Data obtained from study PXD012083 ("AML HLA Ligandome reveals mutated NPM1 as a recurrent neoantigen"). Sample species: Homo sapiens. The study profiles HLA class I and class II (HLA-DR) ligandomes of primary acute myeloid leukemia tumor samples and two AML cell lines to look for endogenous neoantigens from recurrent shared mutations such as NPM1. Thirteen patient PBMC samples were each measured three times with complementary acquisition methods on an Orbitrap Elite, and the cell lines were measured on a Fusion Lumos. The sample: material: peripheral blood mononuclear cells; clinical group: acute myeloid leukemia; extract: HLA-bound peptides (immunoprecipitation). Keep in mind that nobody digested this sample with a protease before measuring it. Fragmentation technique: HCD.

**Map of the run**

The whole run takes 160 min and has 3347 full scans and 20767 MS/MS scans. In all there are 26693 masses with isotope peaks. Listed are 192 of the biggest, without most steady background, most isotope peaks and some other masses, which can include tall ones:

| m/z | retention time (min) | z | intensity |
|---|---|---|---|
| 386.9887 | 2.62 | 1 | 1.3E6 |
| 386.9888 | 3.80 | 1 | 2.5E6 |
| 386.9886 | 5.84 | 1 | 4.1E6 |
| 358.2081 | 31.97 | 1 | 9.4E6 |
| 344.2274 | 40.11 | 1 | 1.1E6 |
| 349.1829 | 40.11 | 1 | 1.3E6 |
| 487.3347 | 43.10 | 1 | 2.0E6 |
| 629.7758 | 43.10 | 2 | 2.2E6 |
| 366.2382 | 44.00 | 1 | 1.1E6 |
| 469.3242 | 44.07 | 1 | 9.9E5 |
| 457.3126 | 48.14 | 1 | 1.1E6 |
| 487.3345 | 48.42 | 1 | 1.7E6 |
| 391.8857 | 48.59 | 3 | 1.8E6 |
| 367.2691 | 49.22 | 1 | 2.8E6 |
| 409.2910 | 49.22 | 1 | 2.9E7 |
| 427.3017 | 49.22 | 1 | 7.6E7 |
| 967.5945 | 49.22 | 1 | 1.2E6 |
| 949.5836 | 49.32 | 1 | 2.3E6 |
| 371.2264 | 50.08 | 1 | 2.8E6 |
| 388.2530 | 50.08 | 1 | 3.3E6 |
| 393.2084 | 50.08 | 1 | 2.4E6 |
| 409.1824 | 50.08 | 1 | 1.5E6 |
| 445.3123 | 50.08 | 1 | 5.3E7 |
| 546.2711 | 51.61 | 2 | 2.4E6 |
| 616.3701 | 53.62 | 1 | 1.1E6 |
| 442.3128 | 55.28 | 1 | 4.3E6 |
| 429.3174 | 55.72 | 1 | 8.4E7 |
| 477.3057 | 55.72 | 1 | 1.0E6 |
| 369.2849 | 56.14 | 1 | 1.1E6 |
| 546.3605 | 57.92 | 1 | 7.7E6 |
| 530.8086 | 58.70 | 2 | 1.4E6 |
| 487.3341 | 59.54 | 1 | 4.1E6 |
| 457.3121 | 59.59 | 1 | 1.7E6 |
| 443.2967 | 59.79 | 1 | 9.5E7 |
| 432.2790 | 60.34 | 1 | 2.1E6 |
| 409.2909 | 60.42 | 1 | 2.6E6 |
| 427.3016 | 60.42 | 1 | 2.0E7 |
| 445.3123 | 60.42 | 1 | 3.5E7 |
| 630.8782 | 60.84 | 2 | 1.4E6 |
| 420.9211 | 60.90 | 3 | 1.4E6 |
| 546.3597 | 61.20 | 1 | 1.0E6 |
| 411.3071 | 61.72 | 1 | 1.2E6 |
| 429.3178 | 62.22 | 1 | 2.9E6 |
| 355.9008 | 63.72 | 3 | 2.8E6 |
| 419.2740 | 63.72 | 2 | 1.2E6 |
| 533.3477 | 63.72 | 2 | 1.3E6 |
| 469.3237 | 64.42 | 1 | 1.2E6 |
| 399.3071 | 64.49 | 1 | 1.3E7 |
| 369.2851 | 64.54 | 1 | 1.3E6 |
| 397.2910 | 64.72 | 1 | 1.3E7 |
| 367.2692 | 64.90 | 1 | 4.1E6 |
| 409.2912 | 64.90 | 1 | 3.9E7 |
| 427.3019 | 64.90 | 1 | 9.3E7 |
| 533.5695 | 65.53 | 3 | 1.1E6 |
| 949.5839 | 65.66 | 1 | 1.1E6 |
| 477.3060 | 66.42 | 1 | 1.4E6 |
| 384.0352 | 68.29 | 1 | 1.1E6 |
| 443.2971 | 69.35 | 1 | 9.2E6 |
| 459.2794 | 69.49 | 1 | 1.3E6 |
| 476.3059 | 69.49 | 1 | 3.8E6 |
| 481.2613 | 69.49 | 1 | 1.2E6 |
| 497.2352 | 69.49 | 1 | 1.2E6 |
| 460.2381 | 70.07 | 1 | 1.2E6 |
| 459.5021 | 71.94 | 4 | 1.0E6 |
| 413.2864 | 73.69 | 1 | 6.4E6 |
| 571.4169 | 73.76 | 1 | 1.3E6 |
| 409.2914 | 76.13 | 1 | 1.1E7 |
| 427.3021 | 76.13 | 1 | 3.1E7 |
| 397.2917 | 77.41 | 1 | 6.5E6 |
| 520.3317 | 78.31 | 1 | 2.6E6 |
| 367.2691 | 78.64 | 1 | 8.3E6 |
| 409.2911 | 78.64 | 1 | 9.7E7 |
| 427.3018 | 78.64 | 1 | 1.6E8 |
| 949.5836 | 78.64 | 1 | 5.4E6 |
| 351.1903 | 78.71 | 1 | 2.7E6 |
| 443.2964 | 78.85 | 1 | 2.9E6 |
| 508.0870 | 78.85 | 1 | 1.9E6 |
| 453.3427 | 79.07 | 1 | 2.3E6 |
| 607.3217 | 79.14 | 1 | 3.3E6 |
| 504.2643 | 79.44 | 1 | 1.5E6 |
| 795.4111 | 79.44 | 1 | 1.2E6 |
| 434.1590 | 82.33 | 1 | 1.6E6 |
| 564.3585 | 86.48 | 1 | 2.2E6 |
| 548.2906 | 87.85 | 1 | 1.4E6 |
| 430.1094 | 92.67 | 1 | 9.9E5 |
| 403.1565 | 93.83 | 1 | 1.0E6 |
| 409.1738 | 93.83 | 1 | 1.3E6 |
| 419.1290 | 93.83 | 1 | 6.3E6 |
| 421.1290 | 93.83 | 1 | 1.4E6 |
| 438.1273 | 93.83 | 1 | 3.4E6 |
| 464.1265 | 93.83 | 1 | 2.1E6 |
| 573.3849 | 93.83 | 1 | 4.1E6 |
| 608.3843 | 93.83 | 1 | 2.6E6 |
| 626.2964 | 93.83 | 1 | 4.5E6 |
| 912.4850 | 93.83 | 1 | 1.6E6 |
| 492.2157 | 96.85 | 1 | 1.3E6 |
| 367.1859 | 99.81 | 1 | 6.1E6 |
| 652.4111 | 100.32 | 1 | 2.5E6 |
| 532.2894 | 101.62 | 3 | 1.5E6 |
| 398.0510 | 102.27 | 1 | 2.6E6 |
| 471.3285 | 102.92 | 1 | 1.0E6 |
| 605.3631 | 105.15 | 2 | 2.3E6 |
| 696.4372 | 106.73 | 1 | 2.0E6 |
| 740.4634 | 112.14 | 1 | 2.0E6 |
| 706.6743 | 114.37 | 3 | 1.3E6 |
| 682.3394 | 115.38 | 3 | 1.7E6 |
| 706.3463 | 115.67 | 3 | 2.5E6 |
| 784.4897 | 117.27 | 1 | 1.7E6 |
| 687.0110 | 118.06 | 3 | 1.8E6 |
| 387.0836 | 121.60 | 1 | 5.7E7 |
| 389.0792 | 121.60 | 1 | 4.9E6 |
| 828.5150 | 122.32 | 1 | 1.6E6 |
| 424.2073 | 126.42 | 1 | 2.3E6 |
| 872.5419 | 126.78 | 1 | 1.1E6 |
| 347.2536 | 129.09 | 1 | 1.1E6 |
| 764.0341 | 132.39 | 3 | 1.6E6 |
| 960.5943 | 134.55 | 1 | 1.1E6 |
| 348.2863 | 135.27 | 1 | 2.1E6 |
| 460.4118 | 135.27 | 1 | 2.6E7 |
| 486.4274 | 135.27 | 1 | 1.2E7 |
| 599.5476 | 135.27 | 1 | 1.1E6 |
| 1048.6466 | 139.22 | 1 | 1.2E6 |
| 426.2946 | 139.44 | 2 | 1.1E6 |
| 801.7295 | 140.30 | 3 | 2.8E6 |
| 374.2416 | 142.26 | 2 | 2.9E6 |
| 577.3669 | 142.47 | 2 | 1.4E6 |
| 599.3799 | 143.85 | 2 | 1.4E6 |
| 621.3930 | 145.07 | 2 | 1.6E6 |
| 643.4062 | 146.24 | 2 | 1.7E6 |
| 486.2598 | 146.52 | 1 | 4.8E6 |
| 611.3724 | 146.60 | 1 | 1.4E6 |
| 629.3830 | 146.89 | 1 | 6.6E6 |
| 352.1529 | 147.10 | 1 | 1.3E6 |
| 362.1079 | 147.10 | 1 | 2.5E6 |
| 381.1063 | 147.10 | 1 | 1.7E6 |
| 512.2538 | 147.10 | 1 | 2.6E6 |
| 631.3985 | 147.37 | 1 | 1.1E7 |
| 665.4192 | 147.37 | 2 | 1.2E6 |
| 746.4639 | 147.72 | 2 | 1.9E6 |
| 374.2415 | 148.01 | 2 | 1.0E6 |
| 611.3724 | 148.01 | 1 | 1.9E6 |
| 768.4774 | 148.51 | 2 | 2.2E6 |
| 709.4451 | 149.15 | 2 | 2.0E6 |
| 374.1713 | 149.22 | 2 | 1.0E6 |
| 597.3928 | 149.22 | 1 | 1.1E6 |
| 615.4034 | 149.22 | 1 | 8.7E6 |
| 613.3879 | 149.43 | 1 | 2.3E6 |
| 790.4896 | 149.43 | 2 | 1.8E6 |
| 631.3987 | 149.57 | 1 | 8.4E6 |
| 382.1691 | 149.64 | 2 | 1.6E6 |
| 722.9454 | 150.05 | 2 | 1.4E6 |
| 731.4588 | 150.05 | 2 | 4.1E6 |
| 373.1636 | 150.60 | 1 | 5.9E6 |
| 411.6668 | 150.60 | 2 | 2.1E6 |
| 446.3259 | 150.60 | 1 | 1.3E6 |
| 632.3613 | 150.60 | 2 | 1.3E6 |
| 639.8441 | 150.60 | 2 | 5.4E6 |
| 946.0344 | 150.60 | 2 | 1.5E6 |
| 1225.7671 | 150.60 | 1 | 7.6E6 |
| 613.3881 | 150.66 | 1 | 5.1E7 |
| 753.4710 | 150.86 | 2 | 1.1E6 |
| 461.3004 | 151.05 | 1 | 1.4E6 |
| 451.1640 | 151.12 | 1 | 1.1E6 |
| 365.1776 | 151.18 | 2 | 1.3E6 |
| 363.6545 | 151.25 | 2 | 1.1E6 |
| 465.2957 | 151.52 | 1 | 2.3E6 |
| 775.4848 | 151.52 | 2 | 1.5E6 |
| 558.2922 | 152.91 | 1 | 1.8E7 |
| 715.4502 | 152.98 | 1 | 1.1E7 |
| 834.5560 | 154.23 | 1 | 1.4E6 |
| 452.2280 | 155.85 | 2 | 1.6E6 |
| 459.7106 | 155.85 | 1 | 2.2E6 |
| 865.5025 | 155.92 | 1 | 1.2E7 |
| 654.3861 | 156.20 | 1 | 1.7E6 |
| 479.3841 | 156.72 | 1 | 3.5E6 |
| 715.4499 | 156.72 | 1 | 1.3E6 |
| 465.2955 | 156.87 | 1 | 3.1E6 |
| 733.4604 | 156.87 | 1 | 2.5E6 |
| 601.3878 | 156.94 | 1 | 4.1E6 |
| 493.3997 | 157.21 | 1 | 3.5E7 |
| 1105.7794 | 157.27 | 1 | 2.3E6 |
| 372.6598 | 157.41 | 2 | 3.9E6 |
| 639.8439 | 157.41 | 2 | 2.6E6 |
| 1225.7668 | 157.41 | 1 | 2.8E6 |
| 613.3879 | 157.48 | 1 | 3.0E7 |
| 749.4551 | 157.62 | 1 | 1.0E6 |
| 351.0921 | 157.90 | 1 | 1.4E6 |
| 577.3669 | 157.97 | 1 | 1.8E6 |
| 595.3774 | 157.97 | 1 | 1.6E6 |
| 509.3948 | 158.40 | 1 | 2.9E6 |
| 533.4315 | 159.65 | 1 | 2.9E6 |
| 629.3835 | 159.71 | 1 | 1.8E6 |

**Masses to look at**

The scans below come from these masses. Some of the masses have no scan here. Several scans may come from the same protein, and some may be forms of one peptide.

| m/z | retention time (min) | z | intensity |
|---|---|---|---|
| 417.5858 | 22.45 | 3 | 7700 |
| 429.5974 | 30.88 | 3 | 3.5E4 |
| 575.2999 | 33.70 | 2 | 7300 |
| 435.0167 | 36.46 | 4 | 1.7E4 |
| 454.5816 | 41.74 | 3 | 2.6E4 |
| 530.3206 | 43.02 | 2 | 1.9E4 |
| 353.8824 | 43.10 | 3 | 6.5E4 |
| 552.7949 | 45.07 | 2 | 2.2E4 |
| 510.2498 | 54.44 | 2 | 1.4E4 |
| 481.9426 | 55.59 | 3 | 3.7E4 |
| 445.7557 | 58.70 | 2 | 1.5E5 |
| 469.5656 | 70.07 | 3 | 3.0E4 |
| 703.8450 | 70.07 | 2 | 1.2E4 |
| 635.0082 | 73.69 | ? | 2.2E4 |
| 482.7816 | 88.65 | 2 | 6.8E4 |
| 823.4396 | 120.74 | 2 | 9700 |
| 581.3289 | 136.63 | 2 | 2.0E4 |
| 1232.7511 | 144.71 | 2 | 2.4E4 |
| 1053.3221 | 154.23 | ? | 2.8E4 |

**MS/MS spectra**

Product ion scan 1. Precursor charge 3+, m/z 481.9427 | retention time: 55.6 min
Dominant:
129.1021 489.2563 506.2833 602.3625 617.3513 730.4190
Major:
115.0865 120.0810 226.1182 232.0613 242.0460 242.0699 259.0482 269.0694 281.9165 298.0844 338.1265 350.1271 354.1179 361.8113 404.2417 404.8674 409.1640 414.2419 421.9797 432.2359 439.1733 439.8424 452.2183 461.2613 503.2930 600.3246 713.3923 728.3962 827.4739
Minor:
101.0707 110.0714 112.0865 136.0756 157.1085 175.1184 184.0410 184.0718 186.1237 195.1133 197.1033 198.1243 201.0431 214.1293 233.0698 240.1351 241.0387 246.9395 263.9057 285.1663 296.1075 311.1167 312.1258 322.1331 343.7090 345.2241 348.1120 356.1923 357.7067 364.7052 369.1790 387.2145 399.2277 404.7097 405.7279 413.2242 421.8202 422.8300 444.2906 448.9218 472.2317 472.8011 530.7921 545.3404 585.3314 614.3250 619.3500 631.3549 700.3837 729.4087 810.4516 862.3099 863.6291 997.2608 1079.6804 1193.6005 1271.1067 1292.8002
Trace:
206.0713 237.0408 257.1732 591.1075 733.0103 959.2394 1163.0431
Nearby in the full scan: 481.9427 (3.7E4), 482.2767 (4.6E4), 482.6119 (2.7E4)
Interpreted peaks: 101.0707 -> imm(Q) | 112.0865 -> imm(R-NH3) | 120.0810 -> imm(F) | 197.1033 -> b2-NH3 | 214.1293 -> b2 | 257.1732 -> a3 | 285.1663 -> b3 | 345.2241 -> y3 | 357.7067 -> b7^2 | 404.2417 -> a4 | 405.7279 -> y8-NH3^2 | 413.2242 -> b8-NH3^2 | 414.2419 -> y8^2 | 432.2359 -> b4 | 444.2906 -> y4 | 461.2613 -> a5 | 472.2317 -> b5-NH3 | 489.2563 -> b5 | 545.3404 -> y5 | 585.3314 -> y6-NH3 | 600.3246 -> b6-NH3 | 602.3625 -> y6 | 617.3513 -> b6 | 713.3923 -> y7-NH3 | 730.4190 -> y7 | 810.4516 -> y8-NH3 | 827.4739 -> y8
Possible identities:
1. RGAFGKPQGTVARV: 99%
Source protein: Large ribosomal subunit protein uL16 (RPL10, P27635) (or a close relative)

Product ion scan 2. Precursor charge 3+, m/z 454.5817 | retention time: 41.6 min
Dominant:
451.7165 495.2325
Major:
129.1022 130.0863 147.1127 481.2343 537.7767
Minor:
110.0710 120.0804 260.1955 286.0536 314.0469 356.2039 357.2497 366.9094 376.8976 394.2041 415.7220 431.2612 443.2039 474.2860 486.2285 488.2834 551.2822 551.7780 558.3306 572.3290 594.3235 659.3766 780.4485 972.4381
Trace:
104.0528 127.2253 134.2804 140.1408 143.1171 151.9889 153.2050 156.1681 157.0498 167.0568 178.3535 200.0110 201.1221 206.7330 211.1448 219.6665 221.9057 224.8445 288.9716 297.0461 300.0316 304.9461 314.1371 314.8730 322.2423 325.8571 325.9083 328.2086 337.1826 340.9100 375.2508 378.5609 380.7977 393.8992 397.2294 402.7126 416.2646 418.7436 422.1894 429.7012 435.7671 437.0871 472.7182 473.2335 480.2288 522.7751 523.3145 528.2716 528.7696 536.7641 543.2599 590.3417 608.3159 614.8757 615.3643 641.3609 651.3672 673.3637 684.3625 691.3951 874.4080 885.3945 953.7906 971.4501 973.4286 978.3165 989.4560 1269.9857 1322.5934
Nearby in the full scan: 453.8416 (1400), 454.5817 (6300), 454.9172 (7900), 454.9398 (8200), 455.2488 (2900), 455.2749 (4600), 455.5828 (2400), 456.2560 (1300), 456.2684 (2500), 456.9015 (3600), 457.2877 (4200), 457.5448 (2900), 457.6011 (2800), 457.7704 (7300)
Interpreted peaks: 104.0528 -> imm(M) | 129.1022 -> y1-H2O | 130.0863 -> y1-NH3 | 147.1127 -> y1 | 201.1221 -> internal SI | 260.1955 -> y2 | 337.1826 -> b5^2 | 394.2041 -> b6^2 | 397.2294 -> b3-NH3 | 443.2039 -> b7-NH3^2 | 451.7165 -> b7^2 | 486.2285 -> b8-H2O^2 | 495.2325 -> b8^2 | 528.2716 -> b4-NH3 | 543.2599 -> b9-NH3^2 | 551.7780 -> b9^2 | 608.3159 -> b10^2 | 673.3637 -> b5 | 885.3945 -> b7-NH3 | 971.4501 -> b8-H2O | 972.4381 -> b8-NH3 | 989.4560 -> b8
Possible identities:
1. RTRMQNDSILK: 99%
Source protein: Torsin-1A-interacting protein 1 (TOR1AIP1, Q5JTV8)

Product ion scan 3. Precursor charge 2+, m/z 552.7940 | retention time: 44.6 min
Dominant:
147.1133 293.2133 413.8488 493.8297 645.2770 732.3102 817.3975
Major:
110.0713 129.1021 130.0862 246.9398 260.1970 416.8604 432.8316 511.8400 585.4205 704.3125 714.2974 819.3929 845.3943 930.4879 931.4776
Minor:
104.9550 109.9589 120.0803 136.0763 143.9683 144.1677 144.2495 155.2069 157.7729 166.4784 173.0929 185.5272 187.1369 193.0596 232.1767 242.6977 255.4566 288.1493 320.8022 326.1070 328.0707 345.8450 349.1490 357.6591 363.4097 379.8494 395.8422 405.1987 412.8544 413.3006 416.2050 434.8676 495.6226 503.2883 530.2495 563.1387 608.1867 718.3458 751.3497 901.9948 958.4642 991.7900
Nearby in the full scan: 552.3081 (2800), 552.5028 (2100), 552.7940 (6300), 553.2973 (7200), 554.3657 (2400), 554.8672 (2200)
Against scan 2, this peptide measures about 257.15 Da lighter. Shared peaks include that scan's y1 and y2. Shifted by that mass: that scan's b5 to 416.2050 (b3 here), b8 to 732.3102 (b6 here).
Interpreted peaks: 129.1021 -> y1-H2O | 130.0862 -> y1-NH3 | 147.1133 -> y1 | 260.1970 -> y2 | 288.1493 -> b2 | 416.2050 -> b3 | 530.2495 -> b4 | 645.2770 -> b5 | 704.3125 -> a6 | 714.2974 -> b6-H2O | 732.3102 -> b6 | 817.3975 -> a7 | 845.3943 -> b7
Possible identities:
1. RMQNDSILK: 99%
Source protein: Torsin-1A-interacting protein 1 (TOR1AIP1, Q5JTV8)

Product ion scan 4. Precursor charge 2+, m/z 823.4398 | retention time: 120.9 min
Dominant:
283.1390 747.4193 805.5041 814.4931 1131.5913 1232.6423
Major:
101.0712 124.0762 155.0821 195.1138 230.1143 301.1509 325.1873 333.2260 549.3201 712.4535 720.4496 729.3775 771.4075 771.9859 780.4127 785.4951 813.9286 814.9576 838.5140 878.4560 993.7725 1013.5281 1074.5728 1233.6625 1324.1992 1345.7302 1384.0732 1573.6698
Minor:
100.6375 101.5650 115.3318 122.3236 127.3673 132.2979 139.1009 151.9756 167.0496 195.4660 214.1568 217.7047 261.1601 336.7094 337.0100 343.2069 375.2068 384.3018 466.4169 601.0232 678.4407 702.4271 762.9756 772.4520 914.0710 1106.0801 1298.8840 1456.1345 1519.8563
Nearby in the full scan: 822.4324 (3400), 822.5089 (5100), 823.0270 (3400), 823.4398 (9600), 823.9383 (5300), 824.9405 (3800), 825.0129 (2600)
Interpreted peaks: 101.0712 -> imm(Q) | 155.0821 -> b2-H2O | 283.1390 -> b3-H2O | 301.1509 -> b3 | 747.4193 -> y6 | 878.4560 -> y7 | 1074.5728 -> y9 | 1131.5913 -> y10 | 1232.6423 -> y11 | 1233.6625 -> b12-H2O | 1345.7302 -> y12
Possible identities:
1. ATQLTGPVMPVRNVY: 90%
Source protein: Large ribosomal subunit protein eL13 (RPL13, P26373)

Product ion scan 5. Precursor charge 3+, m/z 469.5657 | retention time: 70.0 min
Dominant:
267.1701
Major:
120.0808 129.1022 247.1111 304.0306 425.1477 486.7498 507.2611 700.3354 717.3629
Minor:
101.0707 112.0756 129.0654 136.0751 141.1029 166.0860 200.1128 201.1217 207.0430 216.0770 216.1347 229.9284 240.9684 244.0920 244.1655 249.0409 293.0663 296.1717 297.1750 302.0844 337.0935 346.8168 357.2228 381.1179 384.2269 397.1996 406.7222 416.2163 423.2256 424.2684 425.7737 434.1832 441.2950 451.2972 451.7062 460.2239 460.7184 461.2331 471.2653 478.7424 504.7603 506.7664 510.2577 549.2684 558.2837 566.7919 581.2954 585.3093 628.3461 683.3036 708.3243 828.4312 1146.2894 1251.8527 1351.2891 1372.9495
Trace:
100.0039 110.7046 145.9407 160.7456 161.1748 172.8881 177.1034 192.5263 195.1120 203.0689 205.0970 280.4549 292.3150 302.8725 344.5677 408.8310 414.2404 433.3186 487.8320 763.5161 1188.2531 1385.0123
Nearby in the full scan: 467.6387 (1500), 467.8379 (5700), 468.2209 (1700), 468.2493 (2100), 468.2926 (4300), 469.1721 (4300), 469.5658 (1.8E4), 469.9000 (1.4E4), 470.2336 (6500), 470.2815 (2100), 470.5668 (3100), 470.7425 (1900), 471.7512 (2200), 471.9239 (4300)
Interpreted peaks: 101.0707 -> imm(Q) | 120.0808 -> imm(F) | 247.1111 -> y2 | 357.2228 -> b3 | 414.2404 -> b4 | 471.2653 -> b5 | 478.7424 -> b9^2 | 507.2611 -> b10^2 | 585.3093 -> b6 | 683.3036 -> b7-NH3 | 700.3354 -> b7 | 828.4312 -> b8
Possible identities:
1. RISGGNDKQGFPM: 99%
Source protein: Small ribosomal subunit protein eS6 (RPS6, P62753)

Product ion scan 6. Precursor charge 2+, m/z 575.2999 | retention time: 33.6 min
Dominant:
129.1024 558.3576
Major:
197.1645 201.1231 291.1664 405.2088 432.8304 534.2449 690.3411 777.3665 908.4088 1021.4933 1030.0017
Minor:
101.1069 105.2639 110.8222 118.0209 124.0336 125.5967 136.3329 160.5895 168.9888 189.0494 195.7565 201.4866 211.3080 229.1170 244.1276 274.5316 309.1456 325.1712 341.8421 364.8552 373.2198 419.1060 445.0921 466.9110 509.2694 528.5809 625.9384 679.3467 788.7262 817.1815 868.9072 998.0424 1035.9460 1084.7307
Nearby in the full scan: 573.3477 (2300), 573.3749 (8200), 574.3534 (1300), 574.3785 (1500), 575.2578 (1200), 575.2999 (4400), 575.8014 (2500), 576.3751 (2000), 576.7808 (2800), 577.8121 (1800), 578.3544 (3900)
Interpreted peaks: 101.1069 -> a1 | 129.1024 -> y1-H2O | 244.1276 -> internal SGV | 291.1664 -> y3 | 373.2198 -> b3 | 405.2088 -> y4 | 534.2449 -> y5 | 690.3411 -> y7 | 777.3665 -> y8 | 908.4088 -> y9 | 1021.4933 -> y10
Possible identities:
1. KLMSGVENSGK: 99%
Source protein: Activating signal cointegrator 1 (TRIP4, Q15650)

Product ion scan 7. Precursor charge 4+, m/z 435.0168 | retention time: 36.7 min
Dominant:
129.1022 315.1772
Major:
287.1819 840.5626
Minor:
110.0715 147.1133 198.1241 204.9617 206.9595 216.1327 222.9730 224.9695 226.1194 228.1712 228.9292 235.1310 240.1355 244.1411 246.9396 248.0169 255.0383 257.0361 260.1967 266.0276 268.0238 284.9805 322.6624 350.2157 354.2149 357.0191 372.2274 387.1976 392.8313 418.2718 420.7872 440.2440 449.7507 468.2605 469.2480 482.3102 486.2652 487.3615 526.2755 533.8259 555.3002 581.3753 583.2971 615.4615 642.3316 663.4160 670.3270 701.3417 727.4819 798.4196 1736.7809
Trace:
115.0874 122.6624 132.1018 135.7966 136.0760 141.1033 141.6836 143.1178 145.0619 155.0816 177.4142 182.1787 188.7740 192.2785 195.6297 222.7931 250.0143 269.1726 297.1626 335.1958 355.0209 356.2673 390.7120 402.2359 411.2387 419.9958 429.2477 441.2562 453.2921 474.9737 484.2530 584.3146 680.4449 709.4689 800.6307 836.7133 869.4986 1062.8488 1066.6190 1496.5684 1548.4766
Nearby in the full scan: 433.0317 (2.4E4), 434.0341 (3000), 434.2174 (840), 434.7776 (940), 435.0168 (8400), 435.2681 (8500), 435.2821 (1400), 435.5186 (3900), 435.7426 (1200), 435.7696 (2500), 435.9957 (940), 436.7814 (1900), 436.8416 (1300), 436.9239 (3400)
Interpreted peaks: 132.1018 -> y1 | 226.1194 -> internal APG | 235.1310 -> b5^2 | 244.1411 -> b2 | 260.1967 -> y2 | 287.1819 -> a3 | 297.1626 -> b3-H2O | 315.1772 -> b3 | 354.2149 -> internal PQK | 356.2673 -> internal KKV | 372.2274 -> internal GSKV | 390.7120 -> b9-H2O^2 | 420.7872 -> y7^2 | 440.2440 -> b10-H2O^2 | 441.2562 -> a5 | 469.2480 -> b5 | 474.9737 -> y14^3 | 482.3102 -> internal PQKK | 484.2530 -> internal PGGGSK | 487.3615 -> y4 | 526.2755 -> b6 | 555.3002 -> a7 | 581.3753 -> internal PQKKV | 583.2971 -> b7 | 615.4615 -> y5 | 642.3316 -> a8 | 663.4160 -> y13^2 | 670.3270 -> b8 | 709.4689 -> internal PQKKVK | 798.4196 -> b9 | 840.5626 -> y7
Possible identities:
1. RSAPGGGSKVPQKKVKL: 99%
Source protein: Nucleophosmin (NPM1, P06748)

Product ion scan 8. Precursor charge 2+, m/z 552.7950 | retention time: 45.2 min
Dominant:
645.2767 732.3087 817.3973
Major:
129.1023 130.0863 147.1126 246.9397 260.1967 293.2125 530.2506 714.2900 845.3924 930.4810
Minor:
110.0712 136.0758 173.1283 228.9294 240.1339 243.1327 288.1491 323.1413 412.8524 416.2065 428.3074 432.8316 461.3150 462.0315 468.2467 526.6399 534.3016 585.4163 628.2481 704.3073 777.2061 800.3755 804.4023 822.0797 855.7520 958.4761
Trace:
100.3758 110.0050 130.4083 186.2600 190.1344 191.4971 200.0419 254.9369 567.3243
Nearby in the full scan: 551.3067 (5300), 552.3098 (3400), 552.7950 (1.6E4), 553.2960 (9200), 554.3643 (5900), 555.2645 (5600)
Same precursor as scan 3. Recurring here: that scan's b2, b3, b4, b5, b6, b7, y1 and y2.
Interpreted peaks: 129.1023 -> y1-H2O | 130.0863 -> y1-NH3 | 147.1126 -> y1 | 260.1967 -> y2 | 288.1491 -> b2 | 323.1413 -> b5^2 | 416.2065 -> b3 | 530.2506 -> b4 | 628.2481 -> b5-NH3 | 645.2767 -> b5 | 732.3087 -> b6 | 817.3973 -> a7 | 845.3924 -> b7 | 930.4810 -> a8 | 958.4761 -> b8
Possible identities:
1. RMQNDSILK: 99%
Source protein: Torsin-1A-interacting protein 1 (TOR1AIP1, Q5JTV8)

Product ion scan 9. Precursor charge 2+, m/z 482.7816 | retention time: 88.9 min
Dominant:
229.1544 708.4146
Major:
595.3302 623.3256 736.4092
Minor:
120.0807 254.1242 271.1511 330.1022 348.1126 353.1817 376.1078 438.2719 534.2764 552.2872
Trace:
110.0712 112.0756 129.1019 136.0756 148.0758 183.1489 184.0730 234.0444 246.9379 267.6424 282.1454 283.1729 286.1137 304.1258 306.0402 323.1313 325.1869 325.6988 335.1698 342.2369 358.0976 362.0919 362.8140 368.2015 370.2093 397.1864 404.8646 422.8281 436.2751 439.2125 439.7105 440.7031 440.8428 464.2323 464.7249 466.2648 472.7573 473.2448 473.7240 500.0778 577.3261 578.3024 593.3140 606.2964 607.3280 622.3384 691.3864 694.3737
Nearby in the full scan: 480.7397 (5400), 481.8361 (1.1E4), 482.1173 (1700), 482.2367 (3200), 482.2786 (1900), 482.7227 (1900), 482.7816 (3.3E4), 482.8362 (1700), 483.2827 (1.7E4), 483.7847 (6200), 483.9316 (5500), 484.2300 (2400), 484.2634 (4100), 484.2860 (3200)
Interpreted peaks: 229.1544 -> y2 | 254.1242 -> b2-NH3 | 267.6424 -> b5-H2O^2 | 271.1511 -> b2 | 282.1454 -> internal PPS | 342.2369 -> y3 | 353.1817 -> internal PPSA | 368.2015 -> b3 | 466.2648 -> internal PPSAL | 534.2764 -> b5-H2O | 552.2872 -> b5 | 595.3302 -> a6 | 606.2964 -> b6-NH3 | 623.3256 -> b6 | 708.4146 -> a7 | 736.4092 -> b7
Possible identities:
1. NRPPSALPL: 99%
Source protein: Cleavage and polyadenylation specificity factor subunit 7 (CPSF7, Q8N684)

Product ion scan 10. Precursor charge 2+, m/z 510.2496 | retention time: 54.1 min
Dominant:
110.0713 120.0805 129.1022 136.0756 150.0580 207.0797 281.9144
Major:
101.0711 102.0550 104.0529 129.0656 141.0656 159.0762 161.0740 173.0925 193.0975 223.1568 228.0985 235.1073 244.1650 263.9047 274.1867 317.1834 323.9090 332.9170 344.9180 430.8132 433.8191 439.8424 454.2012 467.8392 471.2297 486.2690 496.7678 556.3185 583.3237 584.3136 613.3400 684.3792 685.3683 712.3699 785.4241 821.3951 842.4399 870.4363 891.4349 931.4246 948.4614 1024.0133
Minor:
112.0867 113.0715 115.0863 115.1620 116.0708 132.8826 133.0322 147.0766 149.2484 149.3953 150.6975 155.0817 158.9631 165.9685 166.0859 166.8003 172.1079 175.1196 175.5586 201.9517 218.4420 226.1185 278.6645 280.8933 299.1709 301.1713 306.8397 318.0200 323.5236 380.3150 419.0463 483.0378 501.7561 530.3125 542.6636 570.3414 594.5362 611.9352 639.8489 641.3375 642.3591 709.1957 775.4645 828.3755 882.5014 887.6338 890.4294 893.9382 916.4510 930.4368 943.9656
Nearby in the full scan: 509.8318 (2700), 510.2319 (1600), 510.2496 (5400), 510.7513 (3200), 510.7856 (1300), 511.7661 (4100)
Interpreted peaks: 101.0711 -> a2 | 104.0529 -> imm(M) | 112.0867 -> imm(R-NH3) | 129.0656 -> b2 | 150.0580 -> y1 | 172.1079 -> a3 | 207.0797 -> y2 | 454.2012 -> b5-NH3 | 471.2297 -> b5 | 556.3185 -> a6 | 584.3136 -> b6 | 684.3792 -> a7 | 712.3699 -> b7 | 870.4363 -> b9 | 891.4349 -> y8 | 930.4368 -> y9-H2O | 931.4246 -> y9-NH3 | 948.4614 -> y9
Possible identities:
1. AGADRLQTGM: 99%
Source protein: Large ribosomal subunit protein uL16 (RPL10, P27635) (or a close relative)

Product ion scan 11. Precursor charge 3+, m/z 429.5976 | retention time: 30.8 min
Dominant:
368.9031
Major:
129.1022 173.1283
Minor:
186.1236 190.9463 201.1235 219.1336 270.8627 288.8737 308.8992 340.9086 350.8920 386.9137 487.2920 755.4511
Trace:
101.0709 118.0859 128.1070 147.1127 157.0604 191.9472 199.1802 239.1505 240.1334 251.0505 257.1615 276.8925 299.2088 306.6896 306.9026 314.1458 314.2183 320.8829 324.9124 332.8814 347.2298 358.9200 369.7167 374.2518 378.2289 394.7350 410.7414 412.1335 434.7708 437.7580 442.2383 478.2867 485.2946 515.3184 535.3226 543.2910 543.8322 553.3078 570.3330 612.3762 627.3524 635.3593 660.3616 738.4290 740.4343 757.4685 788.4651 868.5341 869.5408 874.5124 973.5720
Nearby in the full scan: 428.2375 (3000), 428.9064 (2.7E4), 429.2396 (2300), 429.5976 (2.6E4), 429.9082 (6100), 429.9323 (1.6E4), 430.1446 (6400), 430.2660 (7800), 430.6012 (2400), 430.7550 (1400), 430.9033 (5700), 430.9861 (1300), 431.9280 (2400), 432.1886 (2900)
Interpreted peaks: 101.0709 -> imm(Q) | 118.0859 -> y1 | 173.1283 -> a2 | 201.1235 -> b2 | 219.1336 -> y2 | 299.2088 -> internal IGK | 314.1458 -> internal GQQ | 314.2183 -> b6^2 | 347.2298 -> y3 | 394.7350 -> y7^2 | 442.2383 -> internal KGQQ | 478.2867 -> y9-H2O^2 | 487.2920 -> y9^2 | 535.3226 -> y10-NH3^2 | 543.8322 -> y10^2 | 660.3616 -> y6 | 788.4651 -> y7 | 973.5720 -> y9
Possible identities:
1. SLIGKKGQQKTV: 99%
Source protein: Histone H2A.Z (H2AZ1, P0C0S5)

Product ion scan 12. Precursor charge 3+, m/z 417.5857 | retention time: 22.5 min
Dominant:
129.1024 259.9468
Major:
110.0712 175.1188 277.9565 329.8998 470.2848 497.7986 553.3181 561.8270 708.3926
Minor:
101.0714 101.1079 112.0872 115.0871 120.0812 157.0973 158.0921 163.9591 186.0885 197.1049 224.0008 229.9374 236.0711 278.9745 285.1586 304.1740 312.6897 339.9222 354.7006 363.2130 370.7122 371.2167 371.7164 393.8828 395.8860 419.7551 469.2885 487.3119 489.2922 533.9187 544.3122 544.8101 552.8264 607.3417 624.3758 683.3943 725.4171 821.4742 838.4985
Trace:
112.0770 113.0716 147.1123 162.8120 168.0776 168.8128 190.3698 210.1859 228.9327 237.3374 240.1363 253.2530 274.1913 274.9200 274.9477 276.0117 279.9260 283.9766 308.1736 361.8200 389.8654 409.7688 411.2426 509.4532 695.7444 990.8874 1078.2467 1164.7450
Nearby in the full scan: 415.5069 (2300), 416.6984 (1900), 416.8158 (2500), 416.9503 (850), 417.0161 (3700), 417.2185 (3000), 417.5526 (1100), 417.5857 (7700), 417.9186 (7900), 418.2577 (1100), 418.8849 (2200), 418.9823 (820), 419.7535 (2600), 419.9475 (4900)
Interpreted peaks: 101.0714 -> imm(Q) | 101.1079 -> a1 | 110.0712 -> imm(H) | 112.0872 -> imm(R-NH3) | 129.1024 -> internal GV-CO | 157.0973 -> internal GV | 158.0921 -> y1-NH3 | 175.1188 -> y1 | 186.0885 -> internal QG | 240.1363 -> b2-NH3 | 274.1913 -> y2 | 285.1586 -> internal QGV | 304.1740 -> y5-NH3^2 | 312.6897 -> y5^2 | 354.7006 -> y6-NH3^2 | 363.2130 -> y6^2 | 411.2426 -> b8^2 | 419.7551 -> y7^2 | 469.2885 -> y8^2 | 470.2848 -> y4-NH3 | 487.3119 -> y4 | 489.2922 -> b9^2 | 497.7986 -> y9^2 | 552.8264 -> y10-H2O^2 | 553.3181 -> y10-NH3^2 | 561.8270 -> y10^2 | 607.3417 -> y5-NH3 | 624.3758 -> y5 | 708.3926 -> y6-NH3 | 725.4171 -> y6 | 821.4742 -> b8 | 838.4985 -> y7
Possible identities:
1. KQGVLTHGRVR: 99%
Source protein: Small ribosomal subunit protein eS6 (RPS6, P62753)

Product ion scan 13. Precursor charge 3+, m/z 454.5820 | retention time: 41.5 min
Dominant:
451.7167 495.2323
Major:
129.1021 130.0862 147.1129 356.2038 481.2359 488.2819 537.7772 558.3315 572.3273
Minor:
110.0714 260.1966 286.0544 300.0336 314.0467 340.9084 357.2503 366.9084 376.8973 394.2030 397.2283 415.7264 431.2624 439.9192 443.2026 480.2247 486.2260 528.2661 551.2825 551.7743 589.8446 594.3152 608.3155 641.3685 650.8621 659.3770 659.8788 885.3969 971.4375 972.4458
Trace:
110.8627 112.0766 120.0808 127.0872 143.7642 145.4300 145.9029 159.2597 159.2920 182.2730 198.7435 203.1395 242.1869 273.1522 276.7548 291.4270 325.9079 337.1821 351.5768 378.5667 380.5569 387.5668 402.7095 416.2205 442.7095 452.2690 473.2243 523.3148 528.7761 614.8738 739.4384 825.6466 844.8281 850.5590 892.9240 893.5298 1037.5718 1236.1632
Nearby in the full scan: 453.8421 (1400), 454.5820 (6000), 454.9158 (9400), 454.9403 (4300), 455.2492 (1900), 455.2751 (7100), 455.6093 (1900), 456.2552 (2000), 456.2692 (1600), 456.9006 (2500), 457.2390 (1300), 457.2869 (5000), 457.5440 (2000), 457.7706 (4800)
Same precursor as scan 2 and at about the same time. Shared peaks include scan 2's b5^2, b6^2, b7^2, b8^2, b9^2, b10^2, y1 and y2.
Interpreted peaks: 129.1021 -> y1-H2O | 130.0862 -> y1-NH3 | 147.1129 -> y1 | 242.1869 -> y2-H2O | 260.1966 -> y2 | 273.1522 -> b4^2 | 337.1821 -> b5^2 | 394.2030 -> b6^2 | 397.2283 -> b3-NH3 | 442.7095 -> b7-H2O^2 | 443.2026 -> b7-NH3^2 | 451.7167 -> b7^2 | 486.2260 -> b8-H2O^2 | 495.2323 -> b8^2 | 528.2661 -> b4-NH3 | 551.7743 -> b9^2 | 594.3152 -> y10-H2O^2 | 608.3155 -> b10^2 | 885.3969 -> b7-NH3
Possible identities:
1. RTRMQNDSILK: 99%
Source protein: Torsin-1A-interacting protein 1 (TOR1AIP1, Q5JTV8)

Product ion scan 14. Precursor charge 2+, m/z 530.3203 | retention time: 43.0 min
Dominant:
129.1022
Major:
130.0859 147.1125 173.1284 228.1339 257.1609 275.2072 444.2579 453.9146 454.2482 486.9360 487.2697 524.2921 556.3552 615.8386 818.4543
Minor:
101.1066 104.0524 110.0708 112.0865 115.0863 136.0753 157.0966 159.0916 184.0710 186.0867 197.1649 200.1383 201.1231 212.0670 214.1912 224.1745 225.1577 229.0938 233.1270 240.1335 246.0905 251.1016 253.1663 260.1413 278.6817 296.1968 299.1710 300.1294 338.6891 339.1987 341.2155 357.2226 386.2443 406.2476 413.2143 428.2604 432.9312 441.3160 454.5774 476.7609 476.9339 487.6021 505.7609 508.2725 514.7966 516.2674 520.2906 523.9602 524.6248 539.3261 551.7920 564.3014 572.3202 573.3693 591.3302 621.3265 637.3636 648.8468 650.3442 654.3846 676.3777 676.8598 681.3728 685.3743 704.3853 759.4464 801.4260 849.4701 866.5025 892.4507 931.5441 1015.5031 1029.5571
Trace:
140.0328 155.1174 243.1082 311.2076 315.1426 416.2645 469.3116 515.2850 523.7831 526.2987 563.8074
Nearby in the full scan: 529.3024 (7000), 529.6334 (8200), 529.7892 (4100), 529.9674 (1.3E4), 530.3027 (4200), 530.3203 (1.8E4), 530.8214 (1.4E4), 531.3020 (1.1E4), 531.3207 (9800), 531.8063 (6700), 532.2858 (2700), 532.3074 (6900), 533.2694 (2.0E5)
Interpreted peaks: 101.1066 -> a1 | 104.0524 -> imm(M) | 129.1022 -> y1-H2O | 130.0859 -> y1-NH3 | 147.1125 -> y1 | 214.1912 -> a2 | 224.1745 -> b2-H2O | 225.1577 -> b2-NH3 | 275.2072 -> y2 | 339.1987 -> b3-NH3 | 406.2476 -> y3 | 441.3160 -> a4 | 469.3116 -> b4 | 520.2906 -> y4 | 591.3302 -> y5 | 637.3636 -> b6-NH3 | 801.4260 -> y7-NH3 | 818.4543 -> y7 | 931.5441 -> y8
Possible identities:
1. KLNIANMKK: 99%
Source protein: Adaptin ear-binding coat-associated protein 2 (NECAP2, Q9NVZ3)

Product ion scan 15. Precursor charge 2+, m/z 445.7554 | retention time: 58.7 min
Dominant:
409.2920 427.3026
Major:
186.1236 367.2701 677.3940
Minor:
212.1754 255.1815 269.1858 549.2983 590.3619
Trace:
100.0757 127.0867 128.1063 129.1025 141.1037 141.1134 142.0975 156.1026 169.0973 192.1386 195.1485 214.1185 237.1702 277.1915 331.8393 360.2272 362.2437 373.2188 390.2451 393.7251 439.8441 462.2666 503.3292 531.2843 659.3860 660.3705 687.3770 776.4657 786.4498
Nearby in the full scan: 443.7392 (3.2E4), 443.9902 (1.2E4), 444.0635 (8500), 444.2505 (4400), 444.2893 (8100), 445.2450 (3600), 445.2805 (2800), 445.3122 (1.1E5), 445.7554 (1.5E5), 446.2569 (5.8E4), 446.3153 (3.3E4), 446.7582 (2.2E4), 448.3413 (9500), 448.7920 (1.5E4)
Interpreted peaks: 129.1025 -> y1-H2O | 186.1236 -> a2 | 214.1185 -> b2 | 373.2188 -> y3-NH3 | 390.2451 -> y3 | 503.3292 -> y4 | 590.3619 -> y5 | 659.3860 -> y6-H2O | 660.3705 -> y6-NH3 | 677.3940 -> y6 | 776.4657 -> y7
Possible identities:
1. NVSSISRK: 99%
Source protein: SAP domain-containing ribonucleoprotein (SARNP, P82979)

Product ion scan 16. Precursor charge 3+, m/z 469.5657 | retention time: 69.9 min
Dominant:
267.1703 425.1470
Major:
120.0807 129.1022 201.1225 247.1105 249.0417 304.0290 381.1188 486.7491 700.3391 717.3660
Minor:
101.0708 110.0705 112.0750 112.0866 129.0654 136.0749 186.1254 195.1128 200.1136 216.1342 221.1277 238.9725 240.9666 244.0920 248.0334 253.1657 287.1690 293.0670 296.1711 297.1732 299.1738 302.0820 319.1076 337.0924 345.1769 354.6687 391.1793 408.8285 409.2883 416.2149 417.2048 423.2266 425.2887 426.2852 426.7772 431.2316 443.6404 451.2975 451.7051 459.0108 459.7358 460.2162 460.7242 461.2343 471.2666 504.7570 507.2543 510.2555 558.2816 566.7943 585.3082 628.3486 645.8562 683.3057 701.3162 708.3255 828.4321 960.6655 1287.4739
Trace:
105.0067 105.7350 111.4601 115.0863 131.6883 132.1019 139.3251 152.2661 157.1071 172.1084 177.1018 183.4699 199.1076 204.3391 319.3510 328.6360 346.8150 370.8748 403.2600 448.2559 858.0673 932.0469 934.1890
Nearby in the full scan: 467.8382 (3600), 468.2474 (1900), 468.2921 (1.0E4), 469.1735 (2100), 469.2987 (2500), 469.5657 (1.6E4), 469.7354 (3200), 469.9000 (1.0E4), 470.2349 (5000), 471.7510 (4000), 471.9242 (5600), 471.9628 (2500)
The same precursor as scan 5 and at about the same time. Shared peaks include that scan's b5, b6, b7, b8, b10^2 and y2.
Interpreted peaks: 101.0708 -> imm(Q) | 112.0866 -> imm(R-NH3) | 120.0807 -> imm(F) | 247.1105 -> y2 | 253.1657 -> b2-NH3 | 471.2666 -> b5 | 507.2543 -> b10^2 | 585.3082 -> b6 | 683.3057 -> b7-NH3 | 700.3391 -> b7 | 828.4321 -> b8
Possible identities:
1. RISGGNDKQGFPM: 90%
Source protein: Small ribosomal subunit protein eS6 (RPS6, P62753)

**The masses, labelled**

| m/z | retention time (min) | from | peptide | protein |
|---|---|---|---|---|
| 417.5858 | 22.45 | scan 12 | KQGVLTHGRVR | RPS6 |
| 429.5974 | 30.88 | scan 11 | SLIGKKGQQKTV | H2AZ1 |
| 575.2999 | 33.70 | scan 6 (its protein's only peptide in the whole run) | KLMSGVENSGK | TRIP4 (rests on one peptide) |
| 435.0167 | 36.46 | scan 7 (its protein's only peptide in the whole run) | RSAPGGGSKVPQKKVKL | NPM1 (rests on one peptide) |
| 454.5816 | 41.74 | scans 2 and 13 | RTRMQNDSILK | TOR1AIP1 |
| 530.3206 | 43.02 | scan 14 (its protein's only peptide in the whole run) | KLNIANMKK | NECAP2 (rests on one peptide) |
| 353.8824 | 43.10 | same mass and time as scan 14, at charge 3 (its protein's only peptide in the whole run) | KLNIANMKK | NECAP2 (rests on one peptide) |
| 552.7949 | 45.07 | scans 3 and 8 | RMQNDSILK | TOR1AIP1 |
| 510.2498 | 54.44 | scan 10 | AGADRLQTGM | RPL10 (or a close relative) |
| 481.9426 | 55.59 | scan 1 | RGAFGKPQGTVARV | RPL10 (or a close relative) |
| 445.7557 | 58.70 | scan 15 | NVSSISRK | SARNP |
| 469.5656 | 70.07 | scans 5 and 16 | RISGGNDKQGFPM | RPS6 |
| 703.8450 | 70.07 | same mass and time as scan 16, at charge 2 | RISGGNDKQGFPM | RPS6 |
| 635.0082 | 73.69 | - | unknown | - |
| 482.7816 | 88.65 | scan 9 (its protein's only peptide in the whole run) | NRPPSALPL | CPSF7 (rests on one peptide) |
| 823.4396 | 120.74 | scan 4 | ATQLTGPVMPVRNVY | RPL13 |
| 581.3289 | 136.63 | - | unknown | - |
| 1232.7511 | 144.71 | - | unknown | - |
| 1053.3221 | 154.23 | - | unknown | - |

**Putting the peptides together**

- Scans 1 and 10: 2 peptides of Large ribosomal subunit protein uL16 (RPL10, P27635). These scans cover residues 106-129 of its 214 residues. Each could also come from a close relative.
- Scans 2, 3, 8 and 13: 2 peptides of Torsin-1A-interacting protein 1 (TOR1AIP1, Q5JTV8). These scans cover residues 298-308 of its 583 residues.
- Scans 5, 12 and 16: 2 peptides of Small ribosomal subunit protein eS6 (RPS6, P62753). These scans cover residues 51-74 of its 249 residues.